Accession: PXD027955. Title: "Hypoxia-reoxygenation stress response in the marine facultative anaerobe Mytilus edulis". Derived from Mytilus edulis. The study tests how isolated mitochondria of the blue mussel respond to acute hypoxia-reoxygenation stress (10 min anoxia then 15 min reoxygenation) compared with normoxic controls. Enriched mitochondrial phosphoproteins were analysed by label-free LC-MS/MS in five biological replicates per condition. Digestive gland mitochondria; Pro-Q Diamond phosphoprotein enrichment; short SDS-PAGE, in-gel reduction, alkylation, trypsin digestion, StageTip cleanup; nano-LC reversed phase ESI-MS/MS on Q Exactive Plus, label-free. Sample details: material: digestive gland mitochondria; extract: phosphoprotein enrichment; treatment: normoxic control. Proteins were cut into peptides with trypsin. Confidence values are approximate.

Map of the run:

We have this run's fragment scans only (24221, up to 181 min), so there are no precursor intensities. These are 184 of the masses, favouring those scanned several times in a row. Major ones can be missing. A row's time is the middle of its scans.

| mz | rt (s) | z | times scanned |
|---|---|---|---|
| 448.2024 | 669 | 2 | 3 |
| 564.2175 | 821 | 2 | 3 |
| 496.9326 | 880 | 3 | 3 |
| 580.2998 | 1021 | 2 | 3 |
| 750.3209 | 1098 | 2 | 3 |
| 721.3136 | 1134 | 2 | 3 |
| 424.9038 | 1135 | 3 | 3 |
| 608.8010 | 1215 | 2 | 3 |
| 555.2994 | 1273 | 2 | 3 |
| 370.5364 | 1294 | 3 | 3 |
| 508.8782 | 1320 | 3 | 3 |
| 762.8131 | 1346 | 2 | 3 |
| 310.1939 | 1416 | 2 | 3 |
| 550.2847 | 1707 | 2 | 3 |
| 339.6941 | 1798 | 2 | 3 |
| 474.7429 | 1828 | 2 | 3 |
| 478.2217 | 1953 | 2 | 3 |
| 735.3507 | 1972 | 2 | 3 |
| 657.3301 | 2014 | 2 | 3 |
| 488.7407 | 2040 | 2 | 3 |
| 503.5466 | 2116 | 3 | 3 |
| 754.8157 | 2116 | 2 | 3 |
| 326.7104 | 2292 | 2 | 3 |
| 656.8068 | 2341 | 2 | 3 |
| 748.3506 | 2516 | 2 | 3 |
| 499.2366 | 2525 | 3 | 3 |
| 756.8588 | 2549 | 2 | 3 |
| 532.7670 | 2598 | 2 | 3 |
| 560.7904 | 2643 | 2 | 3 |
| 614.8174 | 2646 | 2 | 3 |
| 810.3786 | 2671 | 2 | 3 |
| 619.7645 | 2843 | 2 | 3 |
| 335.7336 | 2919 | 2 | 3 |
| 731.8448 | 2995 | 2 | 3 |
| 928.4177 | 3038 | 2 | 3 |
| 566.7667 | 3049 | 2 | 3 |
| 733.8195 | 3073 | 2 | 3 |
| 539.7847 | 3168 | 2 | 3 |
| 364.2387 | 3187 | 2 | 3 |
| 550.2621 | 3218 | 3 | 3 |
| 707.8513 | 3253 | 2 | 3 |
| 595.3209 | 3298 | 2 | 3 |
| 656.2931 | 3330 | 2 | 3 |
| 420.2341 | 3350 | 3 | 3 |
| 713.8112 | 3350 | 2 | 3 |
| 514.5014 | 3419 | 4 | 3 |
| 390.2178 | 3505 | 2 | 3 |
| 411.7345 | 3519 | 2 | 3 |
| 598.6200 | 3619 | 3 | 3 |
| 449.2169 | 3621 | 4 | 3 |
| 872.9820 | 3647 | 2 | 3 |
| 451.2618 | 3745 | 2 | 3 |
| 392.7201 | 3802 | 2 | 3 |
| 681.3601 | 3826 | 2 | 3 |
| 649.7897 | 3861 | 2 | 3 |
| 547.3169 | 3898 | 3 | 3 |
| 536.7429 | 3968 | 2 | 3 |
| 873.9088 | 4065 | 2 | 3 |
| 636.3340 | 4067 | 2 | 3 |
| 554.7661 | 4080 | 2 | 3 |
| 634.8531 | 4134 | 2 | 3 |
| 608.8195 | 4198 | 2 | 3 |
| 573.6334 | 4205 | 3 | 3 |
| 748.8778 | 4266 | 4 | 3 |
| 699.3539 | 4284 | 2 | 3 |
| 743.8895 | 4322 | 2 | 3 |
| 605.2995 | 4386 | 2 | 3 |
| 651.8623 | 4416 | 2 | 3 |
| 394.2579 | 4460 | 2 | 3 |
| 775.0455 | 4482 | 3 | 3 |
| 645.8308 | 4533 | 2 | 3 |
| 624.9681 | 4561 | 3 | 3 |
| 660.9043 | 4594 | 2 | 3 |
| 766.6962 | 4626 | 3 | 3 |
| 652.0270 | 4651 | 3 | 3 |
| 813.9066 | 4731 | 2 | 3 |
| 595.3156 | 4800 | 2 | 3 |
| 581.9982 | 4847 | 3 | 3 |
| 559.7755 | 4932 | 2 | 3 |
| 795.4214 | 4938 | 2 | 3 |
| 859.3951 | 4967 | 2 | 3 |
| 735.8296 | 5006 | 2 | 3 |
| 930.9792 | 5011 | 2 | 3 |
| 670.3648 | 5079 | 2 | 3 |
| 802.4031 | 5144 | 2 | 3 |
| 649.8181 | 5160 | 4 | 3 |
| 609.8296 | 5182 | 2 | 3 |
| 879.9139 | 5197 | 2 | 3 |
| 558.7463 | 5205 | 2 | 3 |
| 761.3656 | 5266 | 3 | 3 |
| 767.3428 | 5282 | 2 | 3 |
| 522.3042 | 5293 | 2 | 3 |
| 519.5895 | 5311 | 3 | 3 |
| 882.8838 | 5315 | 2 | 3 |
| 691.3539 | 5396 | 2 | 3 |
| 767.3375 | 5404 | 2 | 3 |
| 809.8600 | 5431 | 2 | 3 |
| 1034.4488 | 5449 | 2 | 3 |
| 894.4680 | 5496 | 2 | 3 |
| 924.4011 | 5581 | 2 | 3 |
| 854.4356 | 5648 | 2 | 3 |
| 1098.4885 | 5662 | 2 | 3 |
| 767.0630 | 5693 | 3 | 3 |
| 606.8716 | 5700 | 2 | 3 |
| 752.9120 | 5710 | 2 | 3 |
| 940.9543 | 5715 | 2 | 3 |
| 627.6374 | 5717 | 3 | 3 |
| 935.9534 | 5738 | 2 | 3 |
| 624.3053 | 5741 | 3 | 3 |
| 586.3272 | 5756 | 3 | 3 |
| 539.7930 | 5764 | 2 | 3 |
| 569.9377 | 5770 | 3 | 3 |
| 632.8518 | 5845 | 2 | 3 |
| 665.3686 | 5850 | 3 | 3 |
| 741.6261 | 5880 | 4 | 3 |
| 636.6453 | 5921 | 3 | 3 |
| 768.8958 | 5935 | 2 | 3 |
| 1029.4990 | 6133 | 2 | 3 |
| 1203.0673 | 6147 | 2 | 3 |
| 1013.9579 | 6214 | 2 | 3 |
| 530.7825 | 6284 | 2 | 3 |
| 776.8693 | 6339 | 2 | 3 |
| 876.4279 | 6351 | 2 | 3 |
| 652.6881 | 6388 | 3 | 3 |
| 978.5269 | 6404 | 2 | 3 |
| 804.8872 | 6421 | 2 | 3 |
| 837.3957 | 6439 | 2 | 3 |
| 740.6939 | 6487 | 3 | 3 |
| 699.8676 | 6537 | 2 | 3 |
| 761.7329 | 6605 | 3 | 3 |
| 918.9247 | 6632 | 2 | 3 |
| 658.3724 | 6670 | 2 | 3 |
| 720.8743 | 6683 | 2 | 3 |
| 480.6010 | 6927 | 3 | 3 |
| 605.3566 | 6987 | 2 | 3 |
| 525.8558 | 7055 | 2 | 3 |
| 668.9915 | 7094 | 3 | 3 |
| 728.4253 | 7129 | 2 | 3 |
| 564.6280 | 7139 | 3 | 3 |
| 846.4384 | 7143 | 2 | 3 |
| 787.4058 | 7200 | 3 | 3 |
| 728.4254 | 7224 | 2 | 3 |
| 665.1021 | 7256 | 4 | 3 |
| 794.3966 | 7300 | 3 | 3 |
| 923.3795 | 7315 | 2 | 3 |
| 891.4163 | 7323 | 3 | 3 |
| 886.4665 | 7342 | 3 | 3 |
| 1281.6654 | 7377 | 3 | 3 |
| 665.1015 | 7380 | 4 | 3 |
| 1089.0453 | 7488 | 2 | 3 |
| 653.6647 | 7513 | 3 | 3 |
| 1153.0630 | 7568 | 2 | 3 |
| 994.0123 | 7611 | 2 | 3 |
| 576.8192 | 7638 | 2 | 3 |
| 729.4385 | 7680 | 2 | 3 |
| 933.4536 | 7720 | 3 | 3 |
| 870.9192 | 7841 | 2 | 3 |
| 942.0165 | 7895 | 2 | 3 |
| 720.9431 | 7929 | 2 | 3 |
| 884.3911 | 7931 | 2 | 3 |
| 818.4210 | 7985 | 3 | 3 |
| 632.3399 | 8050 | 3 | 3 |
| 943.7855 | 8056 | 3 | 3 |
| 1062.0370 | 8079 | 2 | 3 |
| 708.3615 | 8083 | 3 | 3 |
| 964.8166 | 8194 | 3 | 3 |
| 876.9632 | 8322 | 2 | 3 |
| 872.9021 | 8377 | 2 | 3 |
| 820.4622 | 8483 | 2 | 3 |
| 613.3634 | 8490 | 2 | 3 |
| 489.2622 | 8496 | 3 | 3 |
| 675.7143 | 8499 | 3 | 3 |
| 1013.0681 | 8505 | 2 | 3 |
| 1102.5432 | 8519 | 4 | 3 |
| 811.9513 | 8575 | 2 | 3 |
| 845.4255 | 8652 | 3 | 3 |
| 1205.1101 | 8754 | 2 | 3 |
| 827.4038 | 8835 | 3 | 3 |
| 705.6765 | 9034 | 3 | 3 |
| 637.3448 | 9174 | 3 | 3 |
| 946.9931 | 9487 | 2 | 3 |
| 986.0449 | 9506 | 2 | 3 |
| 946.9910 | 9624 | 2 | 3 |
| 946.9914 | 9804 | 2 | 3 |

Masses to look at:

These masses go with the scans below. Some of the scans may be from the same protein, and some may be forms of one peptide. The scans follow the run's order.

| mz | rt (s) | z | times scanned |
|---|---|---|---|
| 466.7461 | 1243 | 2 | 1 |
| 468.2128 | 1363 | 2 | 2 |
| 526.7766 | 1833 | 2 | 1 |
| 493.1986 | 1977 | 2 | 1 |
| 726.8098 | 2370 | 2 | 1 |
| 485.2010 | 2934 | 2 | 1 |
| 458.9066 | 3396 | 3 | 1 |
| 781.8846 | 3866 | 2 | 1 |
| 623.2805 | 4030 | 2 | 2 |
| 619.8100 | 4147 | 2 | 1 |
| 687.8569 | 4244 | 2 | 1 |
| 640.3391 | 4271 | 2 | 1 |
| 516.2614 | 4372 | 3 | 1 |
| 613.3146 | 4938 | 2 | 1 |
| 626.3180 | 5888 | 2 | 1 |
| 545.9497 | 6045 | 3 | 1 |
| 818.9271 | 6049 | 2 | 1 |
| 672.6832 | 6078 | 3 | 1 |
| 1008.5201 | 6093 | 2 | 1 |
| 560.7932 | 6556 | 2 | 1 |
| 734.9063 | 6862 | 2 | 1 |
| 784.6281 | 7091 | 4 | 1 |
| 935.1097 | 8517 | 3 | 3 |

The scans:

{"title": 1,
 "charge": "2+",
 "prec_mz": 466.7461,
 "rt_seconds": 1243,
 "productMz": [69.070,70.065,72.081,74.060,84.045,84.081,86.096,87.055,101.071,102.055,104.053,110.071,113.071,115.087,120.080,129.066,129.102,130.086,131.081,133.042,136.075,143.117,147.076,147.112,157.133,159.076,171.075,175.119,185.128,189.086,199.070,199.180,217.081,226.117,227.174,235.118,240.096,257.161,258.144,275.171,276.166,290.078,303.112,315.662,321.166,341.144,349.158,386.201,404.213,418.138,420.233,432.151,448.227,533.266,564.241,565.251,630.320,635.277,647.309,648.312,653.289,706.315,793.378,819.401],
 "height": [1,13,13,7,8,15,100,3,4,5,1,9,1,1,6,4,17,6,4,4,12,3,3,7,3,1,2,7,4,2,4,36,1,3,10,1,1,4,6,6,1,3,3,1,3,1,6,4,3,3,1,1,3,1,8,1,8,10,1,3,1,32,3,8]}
Best hit: ILAAC(cam)EQK (secure)
Protein: Coatomer subunit alpha (MEDL_38556, A0A8S3T263)
Peaks accounted for:
imm E-H2O 84.045
imm K-NH3 84.081
imm L/I 86.096
imm Q 101.071
imm E 102.055
y1-H2O 129.102
y1-NH3 130.086
imm C(cam) 133.042
y1 147.112
int(LA-CO) 157.133
int(LA) 185.128
a2 199.180
b2 227.174
y2-H2O 257.161
y2-NH3 258.144
y2 275.171
int(C(cam)E) 290.078
int(AAC(cam)) 303.112
y3-H2O 386.201
y3 404.213
int(C(cam)EQ) 418.138
int(AAC(cam)E) 432.151
y4 564.241
y5 635.277
y6 706.315
y7 819.401

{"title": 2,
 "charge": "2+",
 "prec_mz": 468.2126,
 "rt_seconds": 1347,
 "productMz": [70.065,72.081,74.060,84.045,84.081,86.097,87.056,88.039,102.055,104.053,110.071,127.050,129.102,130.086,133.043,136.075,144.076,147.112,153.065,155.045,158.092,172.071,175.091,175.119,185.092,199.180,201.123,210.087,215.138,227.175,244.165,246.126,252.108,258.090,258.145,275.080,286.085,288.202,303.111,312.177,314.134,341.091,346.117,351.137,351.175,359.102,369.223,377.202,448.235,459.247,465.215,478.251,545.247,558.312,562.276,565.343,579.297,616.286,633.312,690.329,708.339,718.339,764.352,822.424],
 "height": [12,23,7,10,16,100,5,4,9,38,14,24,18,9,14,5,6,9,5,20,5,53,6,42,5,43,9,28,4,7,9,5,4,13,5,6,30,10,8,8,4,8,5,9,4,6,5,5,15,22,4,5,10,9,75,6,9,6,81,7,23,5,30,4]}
Best hit: GNMANC(cam)IR (secure)
Protein: ADP/ATP translocase (MEDL_43957, A0A8S3TBB4)
Peaks accounted for:
imm L/I 86.097
imm N 87.056
imm M 104.053
imm C(cam) 133.043
a2 144.076
b2-NH3 155.045
y1-NH3 158.092
b2 172.071
y1 175.119
int(NC(cam)) 275.080
b3-NH3 286.085
y2 288.202
b3 303.111
int(ANC(cam)) 346.117
y3 448.235
y4-NH3 545.247
y4 562.276
y5-NH3 616.286
y5 633.312
y6 764.352

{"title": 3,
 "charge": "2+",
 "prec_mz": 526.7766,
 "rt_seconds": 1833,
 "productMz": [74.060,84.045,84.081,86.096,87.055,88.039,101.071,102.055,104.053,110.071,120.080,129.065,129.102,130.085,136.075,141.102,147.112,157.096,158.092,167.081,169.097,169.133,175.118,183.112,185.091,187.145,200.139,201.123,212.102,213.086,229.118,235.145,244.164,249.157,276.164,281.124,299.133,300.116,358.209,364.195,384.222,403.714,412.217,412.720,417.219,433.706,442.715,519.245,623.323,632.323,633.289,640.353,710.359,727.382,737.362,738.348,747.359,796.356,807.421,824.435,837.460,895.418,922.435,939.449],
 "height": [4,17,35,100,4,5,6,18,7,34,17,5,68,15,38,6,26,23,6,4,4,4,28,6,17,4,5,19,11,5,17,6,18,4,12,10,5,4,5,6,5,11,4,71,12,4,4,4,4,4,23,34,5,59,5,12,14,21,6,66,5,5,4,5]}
Best hit: IDPSNIHTR (secure)
Protein: TNFRSF19 (MEDL_68545, A0A8S3VPP5)
Peaks accounted for:
imm T 74.060
imm L/I 86.096
imm N 87.055
imm D 88.039
imm H 110.071
int(PS-CO) 157.096
y1-NH3 158.092
int(PS-H2O) 167.081
y1 175.118
int(PS) 185.091
a2 201.123
int(DP) 213.086
b2 229.118
y2 276.164
int(PSN-H2O) 281.124
int(PSN) 299.133
int(DPS) 300.116
y6++ 364.195
y7-H2O++ 403.714
int(PSNI) 412.217
y7++ 412.720
y5-NH3 623.323
y5 640.353
y6-NH3 710.359
y6 727.382
y7 824.435
y8-NH3 922.435

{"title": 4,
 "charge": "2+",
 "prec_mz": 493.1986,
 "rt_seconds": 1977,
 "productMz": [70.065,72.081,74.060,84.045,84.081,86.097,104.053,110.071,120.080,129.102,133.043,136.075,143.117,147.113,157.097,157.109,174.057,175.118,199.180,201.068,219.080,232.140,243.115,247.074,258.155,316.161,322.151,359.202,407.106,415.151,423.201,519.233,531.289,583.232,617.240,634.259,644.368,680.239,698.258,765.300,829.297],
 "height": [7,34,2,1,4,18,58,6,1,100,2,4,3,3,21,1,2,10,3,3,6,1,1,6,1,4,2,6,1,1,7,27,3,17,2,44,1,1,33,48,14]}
Best hit: GVMDC(cam)TM(ox)R (secure)
Protein: ADP/ATP translocase (MEDL_43957, A0A8S3TBB4)
Peaks accounted for:
imm V 72.081
imm T 74.060
imm M 104.053
a2 129.102
imm C(cam) 133.043
b2 157.097
y1-H2O 157.109
y1 175.118
int(MD-CO) 219.080
int(MD) 247.074
y2-CH4SO 258.155
y2 322.151
y3-CH4SO 359.202
int(MDC(cam)) 407.106
y6++ 415.151
y3 423.201
y4-CH4SO 519.233
y4 583.232
y5-CH4SO 634.259
y5 698.258
y6-CH4SO 765.300
y6 829.297

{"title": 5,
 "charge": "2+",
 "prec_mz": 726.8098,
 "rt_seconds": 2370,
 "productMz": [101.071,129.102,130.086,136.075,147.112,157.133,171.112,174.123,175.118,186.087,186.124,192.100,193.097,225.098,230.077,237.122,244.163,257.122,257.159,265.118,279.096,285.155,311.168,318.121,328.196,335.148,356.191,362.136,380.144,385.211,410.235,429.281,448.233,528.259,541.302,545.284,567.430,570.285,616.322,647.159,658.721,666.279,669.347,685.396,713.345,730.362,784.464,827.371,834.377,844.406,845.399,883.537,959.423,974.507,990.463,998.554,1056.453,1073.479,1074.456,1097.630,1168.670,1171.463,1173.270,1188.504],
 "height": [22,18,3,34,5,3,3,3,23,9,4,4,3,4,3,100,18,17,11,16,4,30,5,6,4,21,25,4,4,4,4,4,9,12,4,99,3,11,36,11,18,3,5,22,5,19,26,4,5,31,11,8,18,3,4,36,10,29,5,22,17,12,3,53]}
Best hit: TYDNDNNAPIC(cam)R (secure)
Protein: TNFRSF19 (MEDL_68545, A0A8S3VPP5)
Peaks accounted for:
imm Y 136.075
y1 175.118
int(NA) 186.087
int(DN) 230.077
a2 237.122
b2 265.118
int(YD) 279.096
y2-NH3 318.121
y2 335.148
b3-H2O 362.136
b3 380.144
y3 448.233
y4-NH3 528.259
y4 545.284
y5 616.322
y6 730.362
y7 844.406
y9-NH3 1056.453
y9 1073.479
y10 1188.504

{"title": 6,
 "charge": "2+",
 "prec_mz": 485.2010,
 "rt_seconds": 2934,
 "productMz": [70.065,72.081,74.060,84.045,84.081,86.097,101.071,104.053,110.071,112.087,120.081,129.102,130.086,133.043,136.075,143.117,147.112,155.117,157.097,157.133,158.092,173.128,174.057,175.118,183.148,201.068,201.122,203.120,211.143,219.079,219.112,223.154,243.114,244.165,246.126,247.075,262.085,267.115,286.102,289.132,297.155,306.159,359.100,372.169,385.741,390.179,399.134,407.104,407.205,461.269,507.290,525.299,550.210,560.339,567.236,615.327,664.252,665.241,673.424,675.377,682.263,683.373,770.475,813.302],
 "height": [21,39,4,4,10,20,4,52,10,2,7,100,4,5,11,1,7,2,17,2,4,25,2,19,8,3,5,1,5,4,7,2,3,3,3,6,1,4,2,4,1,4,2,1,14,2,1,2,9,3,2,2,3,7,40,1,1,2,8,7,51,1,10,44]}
Against scan 4, the neutral mass is about 16.00 Da lighter. Shared peaks include that scan's b2 and y1. Moved by the same mass: scan 4's y2 to 306.159, y3 to 407.205, y4 to 567.236, y5 to 682.263, y6 to 813.302.
Best hit: GVMDC(cam)TMR (secure)
Protein: ADP/ATP translocase (MEDL_43957, A0A8S3TBB4)
Peaks accounted for:
imm V 72.081
imm T 74.060
imm M 104.053
imm R-NH3 112.087
a2 129.102
imm C(cam) 133.043
b2 157.097
y1-NH3 158.092
y1 175.118
int(MD-CO) 219.079
int(MD) 247.075
int(C(cam)T) 262.085
y2-NH3 289.132
y2 306.159
y3-NH3 390.179
int(MDC(cam)) 407.104
y3 407.205
y4-NH3 550.210
y4 567.236
y5-NH3 665.241
y5 682.263
y6 813.302

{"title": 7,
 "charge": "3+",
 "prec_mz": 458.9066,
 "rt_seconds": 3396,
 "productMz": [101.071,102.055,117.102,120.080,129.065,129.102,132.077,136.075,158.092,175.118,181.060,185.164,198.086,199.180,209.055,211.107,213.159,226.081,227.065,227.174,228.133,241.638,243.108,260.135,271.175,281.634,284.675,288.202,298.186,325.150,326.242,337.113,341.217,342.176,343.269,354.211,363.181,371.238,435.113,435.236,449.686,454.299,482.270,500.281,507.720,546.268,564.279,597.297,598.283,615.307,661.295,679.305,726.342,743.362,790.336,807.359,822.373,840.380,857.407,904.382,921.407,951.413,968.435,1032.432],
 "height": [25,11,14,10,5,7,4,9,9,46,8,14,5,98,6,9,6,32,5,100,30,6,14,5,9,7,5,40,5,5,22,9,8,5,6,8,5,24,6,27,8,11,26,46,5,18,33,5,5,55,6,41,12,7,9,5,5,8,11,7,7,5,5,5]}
Best hit: LLVQNQDEM(ox)LR (secure)
Protein: ADP/ATP translocase (MEDL_43957, A0A8S3TBB4)
Peaks accounted for:
imm Q 101.071
imm E 102.055
y1-NH3 158.092
y1 175.118
int(LV-CO) 185.164
a2 199.180
int(LV) 213.159
b2 227.174
int(VQ) 228.133
int(QN) 243.108
y2-NH3 271.175
y2 288.202
b3 326.242
int(LVQ) 341.217
int(VQN) 342.176
y3-CH4SO 371.238
y3 435.236
b4 454.299
y4-CH4SO 500.281
y4-H2O 546.268
y4 564.279
y5-CH4SO 615.307
y5-H2O 661.295
y5 679.305
y6-CH4SO 743.362
y6-NH3 790.336
y6 807.359
y7-CH4SO 857.407
y7-NH3 904.382
y7 921.407
y8-NH3 1032.432

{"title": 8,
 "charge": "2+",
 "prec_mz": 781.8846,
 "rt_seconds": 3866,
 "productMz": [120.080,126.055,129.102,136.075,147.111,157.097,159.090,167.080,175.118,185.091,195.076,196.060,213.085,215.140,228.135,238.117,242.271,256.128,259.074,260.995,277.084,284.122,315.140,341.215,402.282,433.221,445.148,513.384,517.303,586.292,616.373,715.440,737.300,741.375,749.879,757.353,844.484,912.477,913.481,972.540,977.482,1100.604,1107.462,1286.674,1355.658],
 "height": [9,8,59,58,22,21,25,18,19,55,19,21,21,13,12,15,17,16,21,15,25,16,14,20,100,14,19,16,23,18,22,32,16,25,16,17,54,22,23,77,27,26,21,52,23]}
Best hit: EM(ox)WQQEVVDVRK (secure)
Protein: phosphoenolpyruvate carboxykinase (GTP) (MEDL_62346, A0A8S3VAP4)
Peaks accounted for:
y1-H2O 129.102
y1 147.111
imm W 159.090
b2-CH4SO 213.085
b2-H2O 259.074
b2 277.084
y3 402.282
b3-H2O 445.148
y4 517.303
y5 616.373
y6 715.440
prec-CH4SO++ 749.879
y7 844.484
y8 972.540
y9 1100.604
y10 1286.674

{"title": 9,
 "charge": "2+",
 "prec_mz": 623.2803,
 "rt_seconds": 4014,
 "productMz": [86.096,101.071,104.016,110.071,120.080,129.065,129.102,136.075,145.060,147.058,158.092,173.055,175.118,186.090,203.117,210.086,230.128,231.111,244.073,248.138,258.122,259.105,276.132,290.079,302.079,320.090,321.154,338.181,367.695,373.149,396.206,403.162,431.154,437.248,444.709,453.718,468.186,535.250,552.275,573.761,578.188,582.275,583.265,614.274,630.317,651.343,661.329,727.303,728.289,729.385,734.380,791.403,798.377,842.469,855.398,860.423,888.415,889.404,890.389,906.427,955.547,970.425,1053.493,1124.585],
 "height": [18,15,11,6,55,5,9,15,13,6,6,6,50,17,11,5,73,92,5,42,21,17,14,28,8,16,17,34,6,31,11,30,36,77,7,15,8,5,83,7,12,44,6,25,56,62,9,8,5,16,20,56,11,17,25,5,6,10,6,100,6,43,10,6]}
Best hit: QFN(deam)GM(ox)VDVYR (secure)
Protein: ADP/ATP translocase (MEDL_43957, A0A8S3TBB4)
Peaks accounted for:
a1 101.071
imm F 120.080
imm Y 136.075
int(N(deam)G-CO) 145.060
y1-NH3 158.092
int(N(deam)G) 173.055
y1 175.118
a2 248.138
b2-H2O 258.122
b2-NH3 259.105
b2 276.132
int(N(deam)GM(ox)) 320.090
y2-NH3 321.154
y2 338.181
b3-H2O 373.149
b4-NH3 431.154
y3 437.248
y4-NH3 535.250
y4 552.275
b5-NH3 578.188
prec-H2O++ 614.274
y5 651.343
y6-CH4SO 734.380
y7-CH4SO 791.403
y6 798.377
y7 855.398
y8-CH4SO 906.427
y8 970.425
y9-CH4SO 1053.493

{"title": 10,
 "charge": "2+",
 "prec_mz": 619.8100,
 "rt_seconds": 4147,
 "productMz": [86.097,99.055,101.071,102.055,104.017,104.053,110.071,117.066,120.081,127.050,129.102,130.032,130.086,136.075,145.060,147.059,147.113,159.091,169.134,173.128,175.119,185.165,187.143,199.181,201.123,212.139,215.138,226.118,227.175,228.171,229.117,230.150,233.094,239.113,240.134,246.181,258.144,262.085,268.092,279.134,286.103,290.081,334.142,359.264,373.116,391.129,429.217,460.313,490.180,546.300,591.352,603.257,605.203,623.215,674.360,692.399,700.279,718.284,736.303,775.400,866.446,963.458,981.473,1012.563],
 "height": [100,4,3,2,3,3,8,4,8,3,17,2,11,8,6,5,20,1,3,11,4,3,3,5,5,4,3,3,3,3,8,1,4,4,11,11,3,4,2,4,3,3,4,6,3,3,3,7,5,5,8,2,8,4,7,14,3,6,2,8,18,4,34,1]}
Best hit: GSIDC(pam)TMTIVK (probable)
Protein: ADP/ATP translocase (MEDL_43957, A0A8S3TBB4)
Peaks accounted for:
imm L/I 86.097
imm M 104.053
a2 117.066
b2-H2O 127.050
y1-H2O 129.102
y1-NH3 130.086
b2 145.060
y1 147.113
int(SI-CO) 173.128
int(TI-CO) 187.143
int(SI) 201.123
int(TI) 215.138
y2-H2O 228.171
int(ID) 229.117
a3 230.150
int(TM) 233.094
b3-H2O 240.134
y2 246.181
b3 258.144
int(DC(pam)-CO) 262.085
int(DC(pam)) 290.081
int(TMT) 334.142
y3 359.264
int(DC(pam)T-H2O) 373.116
int(DC(pam)T) 391.129
y4 460.313
y5 591.352
y6 692.399
y7 866.446
y8-H2O 963.458
y8 981.473

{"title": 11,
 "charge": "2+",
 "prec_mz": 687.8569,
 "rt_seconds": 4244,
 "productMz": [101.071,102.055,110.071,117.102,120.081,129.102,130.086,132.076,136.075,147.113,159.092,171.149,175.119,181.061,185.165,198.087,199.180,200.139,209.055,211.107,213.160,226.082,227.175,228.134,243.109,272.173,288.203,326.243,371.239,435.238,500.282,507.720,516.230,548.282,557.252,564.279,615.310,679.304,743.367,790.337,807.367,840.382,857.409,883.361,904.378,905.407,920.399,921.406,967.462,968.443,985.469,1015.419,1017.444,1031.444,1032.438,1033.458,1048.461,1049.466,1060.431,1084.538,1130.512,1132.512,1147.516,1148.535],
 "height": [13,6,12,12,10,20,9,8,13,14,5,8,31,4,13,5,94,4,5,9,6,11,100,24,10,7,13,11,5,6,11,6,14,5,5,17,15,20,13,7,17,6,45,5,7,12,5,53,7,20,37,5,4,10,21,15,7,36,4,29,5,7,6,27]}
The same neutral mass as scan 7, in a different charge state, but 14 min later. Recurring here: that scan's b3, y1, y2, y3, y4, y5, y6 and y7.
Best hit: LLVQNQDEM(ox)LR (secure)
Protein: ADP/ATP translocase (MEDL_43957, A0A8S3TBB4)
Peaks accounted for:
imm Q 101.071
imm E 102.055
y1 175.119
int(LV-CO) 185.165
a2 199.180
int(VQ-CO) 200.139
int(LV) 213.160
b2 227.175
int(VQ) 228.134
int(QN) 243.109
y2 288.203
b3 326.243
y3-CH4SO 371.239
y3 435.238
y4-CH4SO 500.282
y8-H2O++ 516.230
y4 564.279
y5-CH4SO 615.310
y5 679.304
y6-CH4SO 743.367
y6-NH3 790.337
y6 807.367
y7-CH4SO 857.409
y7-NH3 904.378
y7 921.406
y8-CH4SO 985.469
y8-NH3 1032.438
y8 1049.466
y9-CH4SO 1084.538
y9 1148.535

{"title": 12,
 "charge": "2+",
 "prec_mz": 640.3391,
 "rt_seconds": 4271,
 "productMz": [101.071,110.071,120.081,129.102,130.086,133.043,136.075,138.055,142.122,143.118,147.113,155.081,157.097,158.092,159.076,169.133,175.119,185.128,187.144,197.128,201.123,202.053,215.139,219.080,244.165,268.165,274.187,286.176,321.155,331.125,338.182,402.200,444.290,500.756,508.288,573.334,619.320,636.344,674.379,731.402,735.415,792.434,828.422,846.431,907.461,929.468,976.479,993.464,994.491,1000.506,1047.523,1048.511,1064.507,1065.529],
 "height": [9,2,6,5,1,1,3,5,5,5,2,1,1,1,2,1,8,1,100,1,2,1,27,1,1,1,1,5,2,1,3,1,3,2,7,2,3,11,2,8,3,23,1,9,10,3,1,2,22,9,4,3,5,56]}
Best hit: TIASDGVQGLYR (secure)
Protein: ADP/ATP translocase (MEDL_43957, A0A8S3TBB4)
Peaks accounted for:
imm Q 101.071
int(GV-CO) 129.102
imm Y 136.075
int(GV) 157.097
y1-NH3 158.092
int(AS) 159.076
y1 175.119
int(IA) 185.128
a2 187.144
b2-H2O 197.128
b2 215.139
b3-H2O 268.165
b3 286.176
y2-NH3 321.155
int(ASDG) 331.125
y2 338.182
y4 508.288
y5-NH3 619.320
y5 636.344
y6 735.415
y7 792.434
y8 907.461
y9-H2O 976.479
y9 994.491
y10-H2O 1047.523
y10-NH3 1048.511
y10 1065.529

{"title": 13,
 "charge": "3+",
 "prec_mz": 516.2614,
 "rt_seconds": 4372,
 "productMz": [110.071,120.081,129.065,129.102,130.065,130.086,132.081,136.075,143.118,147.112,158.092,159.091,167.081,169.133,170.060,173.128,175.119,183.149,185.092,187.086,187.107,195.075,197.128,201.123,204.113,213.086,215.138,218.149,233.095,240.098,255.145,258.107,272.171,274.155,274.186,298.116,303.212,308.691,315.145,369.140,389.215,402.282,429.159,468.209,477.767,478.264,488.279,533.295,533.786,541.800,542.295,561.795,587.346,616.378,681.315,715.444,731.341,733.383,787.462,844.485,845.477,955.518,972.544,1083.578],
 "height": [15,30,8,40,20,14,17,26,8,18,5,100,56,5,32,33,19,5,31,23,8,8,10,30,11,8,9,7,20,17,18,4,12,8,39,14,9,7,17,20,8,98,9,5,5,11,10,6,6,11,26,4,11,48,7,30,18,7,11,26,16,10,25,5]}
Relative to scan 8, this peptide measures about 15.99 Da lighter. Recurring here: that scan's y1, y3, y5, y6, y7 and y8.
Best hit: EMWQQEVVDVRK (secure)
Protein: phosphoenolpyruvate carboxykinase (GTP) (MEDL_62346, A0A8S3VAP4)
Peaks accounted for:
y1-H2O 129.102
y1-NH3 130.086
y1 147.112
imm W 159.091
a2 233.095
y2 303.212
y5++ 308.691
y3 402.282
b3-H2O 429.159
y8-H2O++ 477.767
y8-NH3++ 478.264
y9-H2O++ 541.800
y9-NH3++ 542.295
y5 616.378
y6 715.444
y7 844.485
y8-NH3 955.518
y8 972.544
y9-NH3 1083.578

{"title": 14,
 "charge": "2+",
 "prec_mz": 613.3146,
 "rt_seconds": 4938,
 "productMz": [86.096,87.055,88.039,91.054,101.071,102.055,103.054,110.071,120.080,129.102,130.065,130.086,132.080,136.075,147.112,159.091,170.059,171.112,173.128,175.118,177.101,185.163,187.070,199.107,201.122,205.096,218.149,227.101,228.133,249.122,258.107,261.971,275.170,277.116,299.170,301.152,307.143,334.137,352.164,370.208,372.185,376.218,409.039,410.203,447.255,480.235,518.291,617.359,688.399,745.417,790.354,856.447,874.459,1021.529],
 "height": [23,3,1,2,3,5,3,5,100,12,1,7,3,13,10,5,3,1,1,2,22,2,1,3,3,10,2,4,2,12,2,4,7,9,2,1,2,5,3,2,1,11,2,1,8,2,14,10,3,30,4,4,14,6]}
Best hit: GFFEGAVAATGAK (secure)
Protein: Coatomer subunit alpha (MEDL_38556, A0A8S3T263)
Peaks accounted for:
imm E 102.055
imm F 120.080
y1-H2O 129.102
y1-NH3 130.086
y1 147.112
int(AV) 171.112
a2 177.101
int(EG) 187.070
y2-NH3 201.122
b2 205.096
y2 218.149
int(GAV) 228.133
int(FE-CO) 249.122
int(EGA) 258.107
y3 275.170
int(FE) 277.116
int(GAVA) 299.170
int(AATG) 301.152
int(FEG) 334.137
b3 352.164
y4 376.218
y5 447.255
y6 518.291
y7 617.359
y8 688.399
y9 745.417
y10-H2O 856.447
y10 874.459
y11 1021.529

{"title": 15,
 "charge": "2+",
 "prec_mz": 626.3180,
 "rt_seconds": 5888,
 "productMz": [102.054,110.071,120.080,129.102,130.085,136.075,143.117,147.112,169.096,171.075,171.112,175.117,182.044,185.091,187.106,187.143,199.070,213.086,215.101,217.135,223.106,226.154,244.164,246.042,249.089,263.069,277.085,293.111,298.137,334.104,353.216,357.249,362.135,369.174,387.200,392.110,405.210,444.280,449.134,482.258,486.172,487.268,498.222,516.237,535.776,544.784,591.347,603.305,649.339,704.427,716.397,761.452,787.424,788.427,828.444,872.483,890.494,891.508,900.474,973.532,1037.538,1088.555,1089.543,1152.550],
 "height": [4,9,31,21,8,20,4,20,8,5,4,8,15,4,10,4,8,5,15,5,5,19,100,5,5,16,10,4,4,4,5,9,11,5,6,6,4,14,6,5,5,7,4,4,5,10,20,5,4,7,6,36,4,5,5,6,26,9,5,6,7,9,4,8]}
Best hit: VDM(ox)EGLFSLPK (secure)
Protein: phosphoenolpyruvate carboxykinase (GTP) (MEDL_62346, A0A8S3VAP4)
Peaks accounted for:
imm E 102.054
imm F 120.080
y1-H2O 129.102
y1-NH3 130.085
int(GL-CO) 143.117
y1 147.112
int(GL) 171.112
a2 187.106
b2 215.101
y2-H2O 226.154
y2 244.164
int(M(ox)E-CO) 249.089
int(DM(ox)) 263.069
int(M(ox)E) 277.085
b3-CH4SO 298.137
int(M(ox)EG) 334.104
y3 357.249
b3 362.135
int(DM(ox)E) 392.110
int(GLFS) 405.210
y4 444.280
int(DM(ox)EG) 449.134
y5 591.347
y6 704.427
y7 761.452
y8-H2O 872.483
y8 890.494
y9-CH4SO 973.532
y9 1037.538
y10-CH4SO 1088.555
y10 1152.550

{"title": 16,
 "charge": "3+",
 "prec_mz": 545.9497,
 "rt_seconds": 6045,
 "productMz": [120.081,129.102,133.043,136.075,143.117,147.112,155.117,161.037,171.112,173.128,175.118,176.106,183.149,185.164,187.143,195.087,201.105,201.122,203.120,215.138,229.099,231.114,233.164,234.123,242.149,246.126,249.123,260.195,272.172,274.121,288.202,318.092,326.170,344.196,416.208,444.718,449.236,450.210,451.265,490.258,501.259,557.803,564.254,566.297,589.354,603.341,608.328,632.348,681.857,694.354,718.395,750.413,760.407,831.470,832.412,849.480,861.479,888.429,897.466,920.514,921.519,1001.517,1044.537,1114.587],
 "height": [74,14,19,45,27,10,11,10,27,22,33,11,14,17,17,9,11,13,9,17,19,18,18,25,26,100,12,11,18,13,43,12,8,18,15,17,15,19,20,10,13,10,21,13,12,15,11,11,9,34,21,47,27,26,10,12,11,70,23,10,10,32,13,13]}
Best hit: C(cam)LFTLLGHQDYIR (secure)
Protein: Coatomer subunit alpha (MEDL_38556, A0A8S3T263)
Peaks accounted for:
imm F 120.081
a1 133.043
imm Y 136.075
int(LG-CO) 143.117
int(LG) 171.112
y1 175.118
int(TL-CO) 187.143
int(GH) 195.087
int(TL) 215.138
int(FT-H2O) 231.114
a2 246.126
int(FT) 249.123
b2 274.121
y2 288.202
y6++ 416.208
y7++ 444.718
y3 451.265
y8++ 501.259
y9++ 557.803
y4 566.297
y10++ 608.328
y11++ 681.857
y5 694.354
y7 888.429
y8 1001.517
y9 1114.587

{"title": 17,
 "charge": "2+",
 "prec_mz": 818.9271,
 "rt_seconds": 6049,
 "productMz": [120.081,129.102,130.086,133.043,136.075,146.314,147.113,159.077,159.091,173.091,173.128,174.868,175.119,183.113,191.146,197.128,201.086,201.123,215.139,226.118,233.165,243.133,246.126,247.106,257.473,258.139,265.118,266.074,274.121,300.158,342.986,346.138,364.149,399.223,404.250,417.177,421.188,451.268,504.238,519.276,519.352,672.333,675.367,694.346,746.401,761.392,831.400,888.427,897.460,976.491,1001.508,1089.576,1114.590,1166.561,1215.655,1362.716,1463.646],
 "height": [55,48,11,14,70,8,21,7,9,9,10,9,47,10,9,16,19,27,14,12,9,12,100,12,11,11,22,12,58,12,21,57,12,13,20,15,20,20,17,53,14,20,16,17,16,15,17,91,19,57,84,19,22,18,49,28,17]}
Best hit: C(cam)LFTLLGHQDYIR via the M+1 peak (probable)
Protein: Coatomer subunit alpha (MEDL_38556, A0A8S3T263)
Peaks accounted for:
imm F 120.081
a1 133.043
imm Y 136.075
y1 175.119
int(TL-H2O) 197.128
int(TL) 215.139
a2 246.126
b2 274.121
b3 421.188
y3 451.268
y5 694.346
y6 831.400
y7 888.427
y8 1001.508
y9 1114.590
y10 1215.655
y11 1362.716

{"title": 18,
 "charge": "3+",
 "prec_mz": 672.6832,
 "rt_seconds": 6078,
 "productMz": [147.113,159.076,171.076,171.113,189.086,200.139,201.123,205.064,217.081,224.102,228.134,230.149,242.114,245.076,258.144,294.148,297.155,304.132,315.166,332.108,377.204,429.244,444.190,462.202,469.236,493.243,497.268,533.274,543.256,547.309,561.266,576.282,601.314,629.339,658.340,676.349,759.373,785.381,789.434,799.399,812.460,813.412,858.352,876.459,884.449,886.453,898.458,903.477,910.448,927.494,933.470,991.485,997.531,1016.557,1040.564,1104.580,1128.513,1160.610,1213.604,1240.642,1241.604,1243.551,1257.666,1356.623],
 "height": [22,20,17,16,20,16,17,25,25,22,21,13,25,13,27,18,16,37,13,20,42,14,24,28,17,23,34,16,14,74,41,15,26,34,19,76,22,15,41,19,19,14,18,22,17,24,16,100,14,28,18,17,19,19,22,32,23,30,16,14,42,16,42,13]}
Best hit: SAVGM(ox)VPTPGSINLEGLTEK (secure)
Protein: phosphoenolpyruvate carboxykinase (GTP) (MEDL_62346, A0A8S3VAP4)
Peaks accounted for:
y1 147.113
b2 159.076
int(AV) 171.113
int(IN-CO) 200.139
int(SI) 201.123
int(GM(ox)) 205.064
int(PGS-H2O) 224.102
int(IN) 228.134
a3 230.149
int(PGS) 242.114
b3 258.144
b4-H2O 297.155
int(VGM(ox)) 304.132
b4 315.166
y3 377.204
b5-H2O 444.190
b5 462.202
int(PGSIN) 469.236
b6-CH4SO 497.268
a6 533.274
b6-H2O 543.256
y5 547.309
b6 561.266
y12++ 629.339
y6-H2O 658.340
y6 676.349
b8 759.373
y7 789.434
y8-NH3 886.453
y8 903.477
y9 1016.557
y11 1160.610
y12-NH3 1240.642
y12 1257.666

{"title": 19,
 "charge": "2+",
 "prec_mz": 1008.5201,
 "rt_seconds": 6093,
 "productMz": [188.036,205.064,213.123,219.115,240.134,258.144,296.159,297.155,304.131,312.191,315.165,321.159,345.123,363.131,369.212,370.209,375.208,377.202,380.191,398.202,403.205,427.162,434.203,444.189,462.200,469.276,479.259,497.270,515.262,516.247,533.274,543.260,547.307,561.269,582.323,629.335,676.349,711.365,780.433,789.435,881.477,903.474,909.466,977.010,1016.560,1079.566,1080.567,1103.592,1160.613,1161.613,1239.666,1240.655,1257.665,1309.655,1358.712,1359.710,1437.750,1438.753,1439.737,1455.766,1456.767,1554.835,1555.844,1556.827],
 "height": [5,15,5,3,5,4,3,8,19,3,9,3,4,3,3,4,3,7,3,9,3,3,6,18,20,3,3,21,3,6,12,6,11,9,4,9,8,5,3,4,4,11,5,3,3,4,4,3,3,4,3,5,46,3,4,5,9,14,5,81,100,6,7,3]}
The same neutral mass as scan 18, at another charge and at about the same time. Recurring here: that scan's y5, y6, y7, y8, y9, y11, y12 and y12++.
Best hit: SAVGM(ox)VPTPGSINLEGLTEK (secure)
Protein: phosphoenolpyruvate carboxykinase (GTP) (MEDL_62346, A0A8S3VAP4)
Peaks accounted for:
int(GM(ox)) 205.064
b3-H2O 240.134
b3 258.144
int(PTP) 296.159
b4-H2O 297.155
int(VGM(ox)) 304.131
b4 315.165
y3 377.202
b5-CH4SO 398.202
a5 434.203
b5-H2O 444.189
b5 462.200
b6-CH4SO 497.270
a6 533.274
b6-H2O 543.260
y5 547.307
b6 561.269
int(PGSINL) 582.323
y12++ 629.335
y6 676.349
y7 789.435
y8 903.474
y9 1016.560
y10 1103.592
y11 1160.613
y11 M+1 1161.613
y12-H2O 1239.666
y12 1257.665
y13 1358.712
y13 M+1 1359.710
y14-H2O 1437.750
y14-H2O M+1 1438.753
y14 1455.766
y14 M+1 1456.767
y15 1554.835
y15 M+1 1555.844

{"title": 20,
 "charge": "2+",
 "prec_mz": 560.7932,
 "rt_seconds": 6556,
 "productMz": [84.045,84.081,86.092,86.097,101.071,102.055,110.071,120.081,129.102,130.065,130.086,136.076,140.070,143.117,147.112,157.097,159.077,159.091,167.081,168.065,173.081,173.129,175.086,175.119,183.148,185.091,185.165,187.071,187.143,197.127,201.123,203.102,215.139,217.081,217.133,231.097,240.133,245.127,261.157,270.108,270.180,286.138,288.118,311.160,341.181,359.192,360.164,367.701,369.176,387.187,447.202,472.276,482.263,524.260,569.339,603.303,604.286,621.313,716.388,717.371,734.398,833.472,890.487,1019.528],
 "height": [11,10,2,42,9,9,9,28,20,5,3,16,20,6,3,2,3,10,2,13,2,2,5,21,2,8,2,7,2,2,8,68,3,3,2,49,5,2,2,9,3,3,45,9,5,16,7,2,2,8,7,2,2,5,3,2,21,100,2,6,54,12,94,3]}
Best hit: TEGVLPFW(ox)R (favoured)
Protein: ADP/ATP translocase (MEDL_43957, A0A8S3TBB4), if the peptide is right
Peaks accounted for:
imm E-H2O 84.045
imm L/I 86.097
imm E 102.055
imm F 120.081
int(GV-CO) 129.102
int(GV) 157.097
int(EG-CO) 159.077
imm W 159.091
y1 175.119
int(EG) 187.071
a2 203.102
int(PF-CO) 217.133
b2 231.097
int(PF) 245.127
b3-H2O 270.108
int(GVL) 270.180
int(EGV) 286.138
b3 288.118
y4++ 311.160
y5-NH3++ 359.192
y2-NH3 360.164
y5++ 367.701
b4-H2O 369.176
b4 387.187
int(PFW(ox)) 447.202
b5-H2O 482.263
y3 524.260
y4-H2O 603.303
y4-NH3 604.286
y4 621.313
y5-NH3 717.371
y5 734.398
y6 833.472
y7 890.487
y8 1019.528

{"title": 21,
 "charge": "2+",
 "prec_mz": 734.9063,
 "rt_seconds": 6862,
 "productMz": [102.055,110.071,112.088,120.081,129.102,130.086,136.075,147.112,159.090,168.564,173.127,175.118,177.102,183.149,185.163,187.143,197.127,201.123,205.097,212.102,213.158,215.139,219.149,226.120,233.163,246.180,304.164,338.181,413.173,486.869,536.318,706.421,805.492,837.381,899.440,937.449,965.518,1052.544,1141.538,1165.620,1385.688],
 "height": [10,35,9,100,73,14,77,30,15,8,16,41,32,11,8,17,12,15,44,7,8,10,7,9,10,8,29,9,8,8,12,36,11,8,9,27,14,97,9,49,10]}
Best hit: GFVISC(cam)VGIVVYR (secure)
Protein: ADP/ATP translocase (MEDL_43957, A0A8S3TBB4)
Peaks accounted for:
imm R-NH3 112.088
imm F 120.081
imm Y 136.075
int(IS-CO) 173.127
y1 175.118
a2 177.102
int(VI-CO) 185.163
int(IS) 201.123
b2 205.097
int(VI) 213.158
b3 304.164
y2 338.181
y4 536.318
y6 706.421
y7 805.492
y8 965.518
y9 1052.544
y10 1165.620

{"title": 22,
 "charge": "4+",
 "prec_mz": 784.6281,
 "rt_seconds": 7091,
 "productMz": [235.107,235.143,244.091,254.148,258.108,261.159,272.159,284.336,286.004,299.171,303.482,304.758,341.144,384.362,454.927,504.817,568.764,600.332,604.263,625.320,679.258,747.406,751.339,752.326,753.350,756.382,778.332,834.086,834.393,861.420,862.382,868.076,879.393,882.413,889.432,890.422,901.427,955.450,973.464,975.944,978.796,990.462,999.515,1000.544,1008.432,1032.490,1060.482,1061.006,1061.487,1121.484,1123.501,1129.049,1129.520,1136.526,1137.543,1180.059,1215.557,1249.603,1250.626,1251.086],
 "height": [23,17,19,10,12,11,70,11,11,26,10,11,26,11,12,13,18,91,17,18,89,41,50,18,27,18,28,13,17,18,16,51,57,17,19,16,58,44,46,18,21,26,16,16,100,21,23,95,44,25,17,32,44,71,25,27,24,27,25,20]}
Best hit: SLAYVTAATHGLN(deam)EEAEQLKEQFGENER (favoured) or SLAYVTAATHGLNEEAEQ(deam)LKEQFGENER (outside chance)
Protein: Coatomer subunit alpha (MEDL_38556, A0A8S3T263)
Peaks accounted for (first sequence):
int(AY) 235.107
int(EN) 244.091
b3-H2O 254.148
int(EQ) 258.108
b3 272.159
y9++ 568.764
y5 604.263
y10++ 625.320
y6 751.339
y19+++ 753.350
y22+++ 834.393
y7-NH3 862.382
y23+++ 868.076
y7 879.393
y25+++ 955.450
y16++ 975.944
y8 1008.432
y17++ 1032.490
y18++ 1061.006
b21++ 1129.049
y19++ 1129.520
y9 1136.526
y20++ 1180.059
y21++ 1215.557
y10 1249.603
y22++ 1251.086

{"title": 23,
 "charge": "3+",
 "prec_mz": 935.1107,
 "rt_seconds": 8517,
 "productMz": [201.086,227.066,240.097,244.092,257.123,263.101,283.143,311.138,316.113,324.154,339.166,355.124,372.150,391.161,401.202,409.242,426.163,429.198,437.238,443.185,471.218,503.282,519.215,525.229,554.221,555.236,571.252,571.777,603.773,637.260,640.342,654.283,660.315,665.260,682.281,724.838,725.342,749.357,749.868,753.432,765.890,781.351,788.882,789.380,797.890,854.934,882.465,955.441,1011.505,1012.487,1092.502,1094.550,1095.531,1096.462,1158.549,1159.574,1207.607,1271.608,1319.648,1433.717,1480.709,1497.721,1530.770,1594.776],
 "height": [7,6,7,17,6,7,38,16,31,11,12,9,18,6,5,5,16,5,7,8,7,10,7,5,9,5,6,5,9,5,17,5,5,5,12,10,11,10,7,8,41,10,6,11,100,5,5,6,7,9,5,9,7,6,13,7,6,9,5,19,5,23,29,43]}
Best hit: YFDQQVAEDLPPEIM(ox)EELHNLEK (secure)
Protein: phosphoenolpyruvate carboxykinase (GTP) (MEDL_62346, A0A8S3VAP4)
Peaks accounted for:
int(AE) 201.086
int(DQ) 244.092
int(QQ) 257.123
int(FD) 263.101
a2 283.143
b2 311.138
int(AED) 316.113
int(PPE) 324.154
int(DQQ) 372.150
int(FDQ) 391.161
b3 426.163
int(AEDL) 429.198
int(LPPE) 437.238
int(DQQV) 471.218
y4 503.282
int(FDQQ) 519.215
b4 554.221
y9-NH3++ 571.252
y5 640.342
a5 654.283
b5-NH3 665.260
b5 682.281
y12++ 749.357
y6 753.432
y13-CH4SO++ 765.890
b6 781.351
y13-H2O++ 788.882
y13-NH3++ 789.380
y13++ 797.890
y7 882.465
y8 1011.505
y9-CH4SO 1094.550
b9 1096.462
y9 1158.549
y10 1271.608
y12-CH4SO 1433.717
y12-NH3 1480.709
y12 1497.721
y13-CH4SO 1530.770
y13 1594.776

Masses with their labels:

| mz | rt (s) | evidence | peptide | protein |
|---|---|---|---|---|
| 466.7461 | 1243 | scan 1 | ILAAC(cam)EQK | Coatomer subunit alpha (A0A8S3T263) |
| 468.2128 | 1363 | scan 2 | GNMANC(cam)IR | ADP/ATP translocase (A0A8S3TBB4) |
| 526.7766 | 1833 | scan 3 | IDPSNIHTR | TNFRSF19 (A0A8S3VPP5) |
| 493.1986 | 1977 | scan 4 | GVMDC(cam)TM(ox)R | ADP/ATP translocase (A0A8S3TBB4) |
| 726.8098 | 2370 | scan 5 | TYDNDNNAPIC(cam)R | TNFRSF19 (A0A8S3VPP5) |
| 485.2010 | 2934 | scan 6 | GVMDC(cam)TMR | ADP/ATP translocase (A0A8S3TBB4) |
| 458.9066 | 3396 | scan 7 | LLVQNQDEM(ox)LR | ADP/ATP translocase (A0A8S3TBB4) |
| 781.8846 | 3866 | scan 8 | EM(ox)WQQEVVDVRK | phosphoenolpyruvate carboxykinase (GTP) (A0A8S3VAP4) |
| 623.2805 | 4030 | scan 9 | QFN(deam)GM(ox)VDVYR | ADP/ATP translocase (A0A8S3TBB4) |
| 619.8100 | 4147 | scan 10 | GSIDC(pam)TMTIVK | ADP/ATP translocase (A0A8S3TBB4) |
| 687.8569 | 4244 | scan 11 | LLVQNQDEM(ox)LR | ADP/ATP translocase (A0A8S3TBB4) |
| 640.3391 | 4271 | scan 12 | TIASDGVQGLYR | ADP/ATP translocase (A0A8S3TBB4) |
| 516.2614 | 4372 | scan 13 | EMWQQEVVDVRK | phosphoenolpyruvate carboxykinase (GTP) (A0A8S3VAP4) |
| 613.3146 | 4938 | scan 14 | GFFEGAVAATGAK | Coatomer subunit alpha (A0A8S3T263) |
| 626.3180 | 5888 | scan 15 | VDM(ox)EGLFSLPK | phosphoenolpyruvate carboxykinase (GTP) (A0A8S3VAP4) |
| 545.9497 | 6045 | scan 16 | C(cam)LFTLLGHQDYIR | Coatomer subunit alpha (A0A8S3T263) |
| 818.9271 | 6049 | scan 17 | C(cam)LFTLLGHQDYIR via the M+1 peak | Coatomer subunit alpha (A0A8S3T263) |
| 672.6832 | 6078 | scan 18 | SAVGM(ox)VPTPGSINLEGLTEK | phosphoenolpyruvate carboxykinase (GTP) (A0A8S3VAP4) |
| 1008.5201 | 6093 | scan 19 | SAVGM(ox)VPTPGSINLEGLTEK | phosphoenolpyruvate carboxykinase (GTP) (A0A8S3VAP4) |
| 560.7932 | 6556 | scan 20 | TEGVLPFW(ox)R (uncertain) | ADP/ATP translocase (A0A8S3TBB4), if the peptide is right |
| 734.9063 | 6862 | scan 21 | GFVISC(cam)VGIVVYR | ADP/ATP translocase (A0A8S3TBB4) |
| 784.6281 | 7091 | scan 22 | SLAYVTAATHGLN(deam)EEAEQLKEQFGENER (site uncertain) | Coatomer subunit alpha (A0A8S3T263) |
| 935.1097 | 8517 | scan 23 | YFDQQVAEDLPPEIM(ox)EELHNLEK | phosphoenolpyruvate carboxykinase (GTP) (A0A8S3VAP4) |

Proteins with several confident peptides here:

- Scans 1, 14, 16, 17 and 22: 4 peptides of Coatomer subunit alpha (MEDL_38556, A0A8S3T263). These scans cover residues 85-97, 758-785, 817-829 and 1145-1152 of its 1225 residues.
- Scans 2, 4, 6, 7, 9, 10, 11, 12 and 21: 7 peptides of ADP/ATP translocase (MEDL_43957, A0A8S3TBB4). These scans cover residues 57-67, 77-84, 97-104, 177-186, 188-212 and 273-283 of its 327 residues. Scan 20 may belong here too.
- Scans 3 and 5: 2 peptides of TNFRSF19 (MEDL_68545, A0A8S3VPP5). These scans cover residues 414-422 and 431-442 of its 564 residues.
- Scans 8, 13, 15, 18, 19 and 23: 4 peptides of phosphoenolpyruvate carboxykinase (GTP) (MEDL_62346, A0A8S3VAP4). These scans cover residues 588-653 of its 659 residues.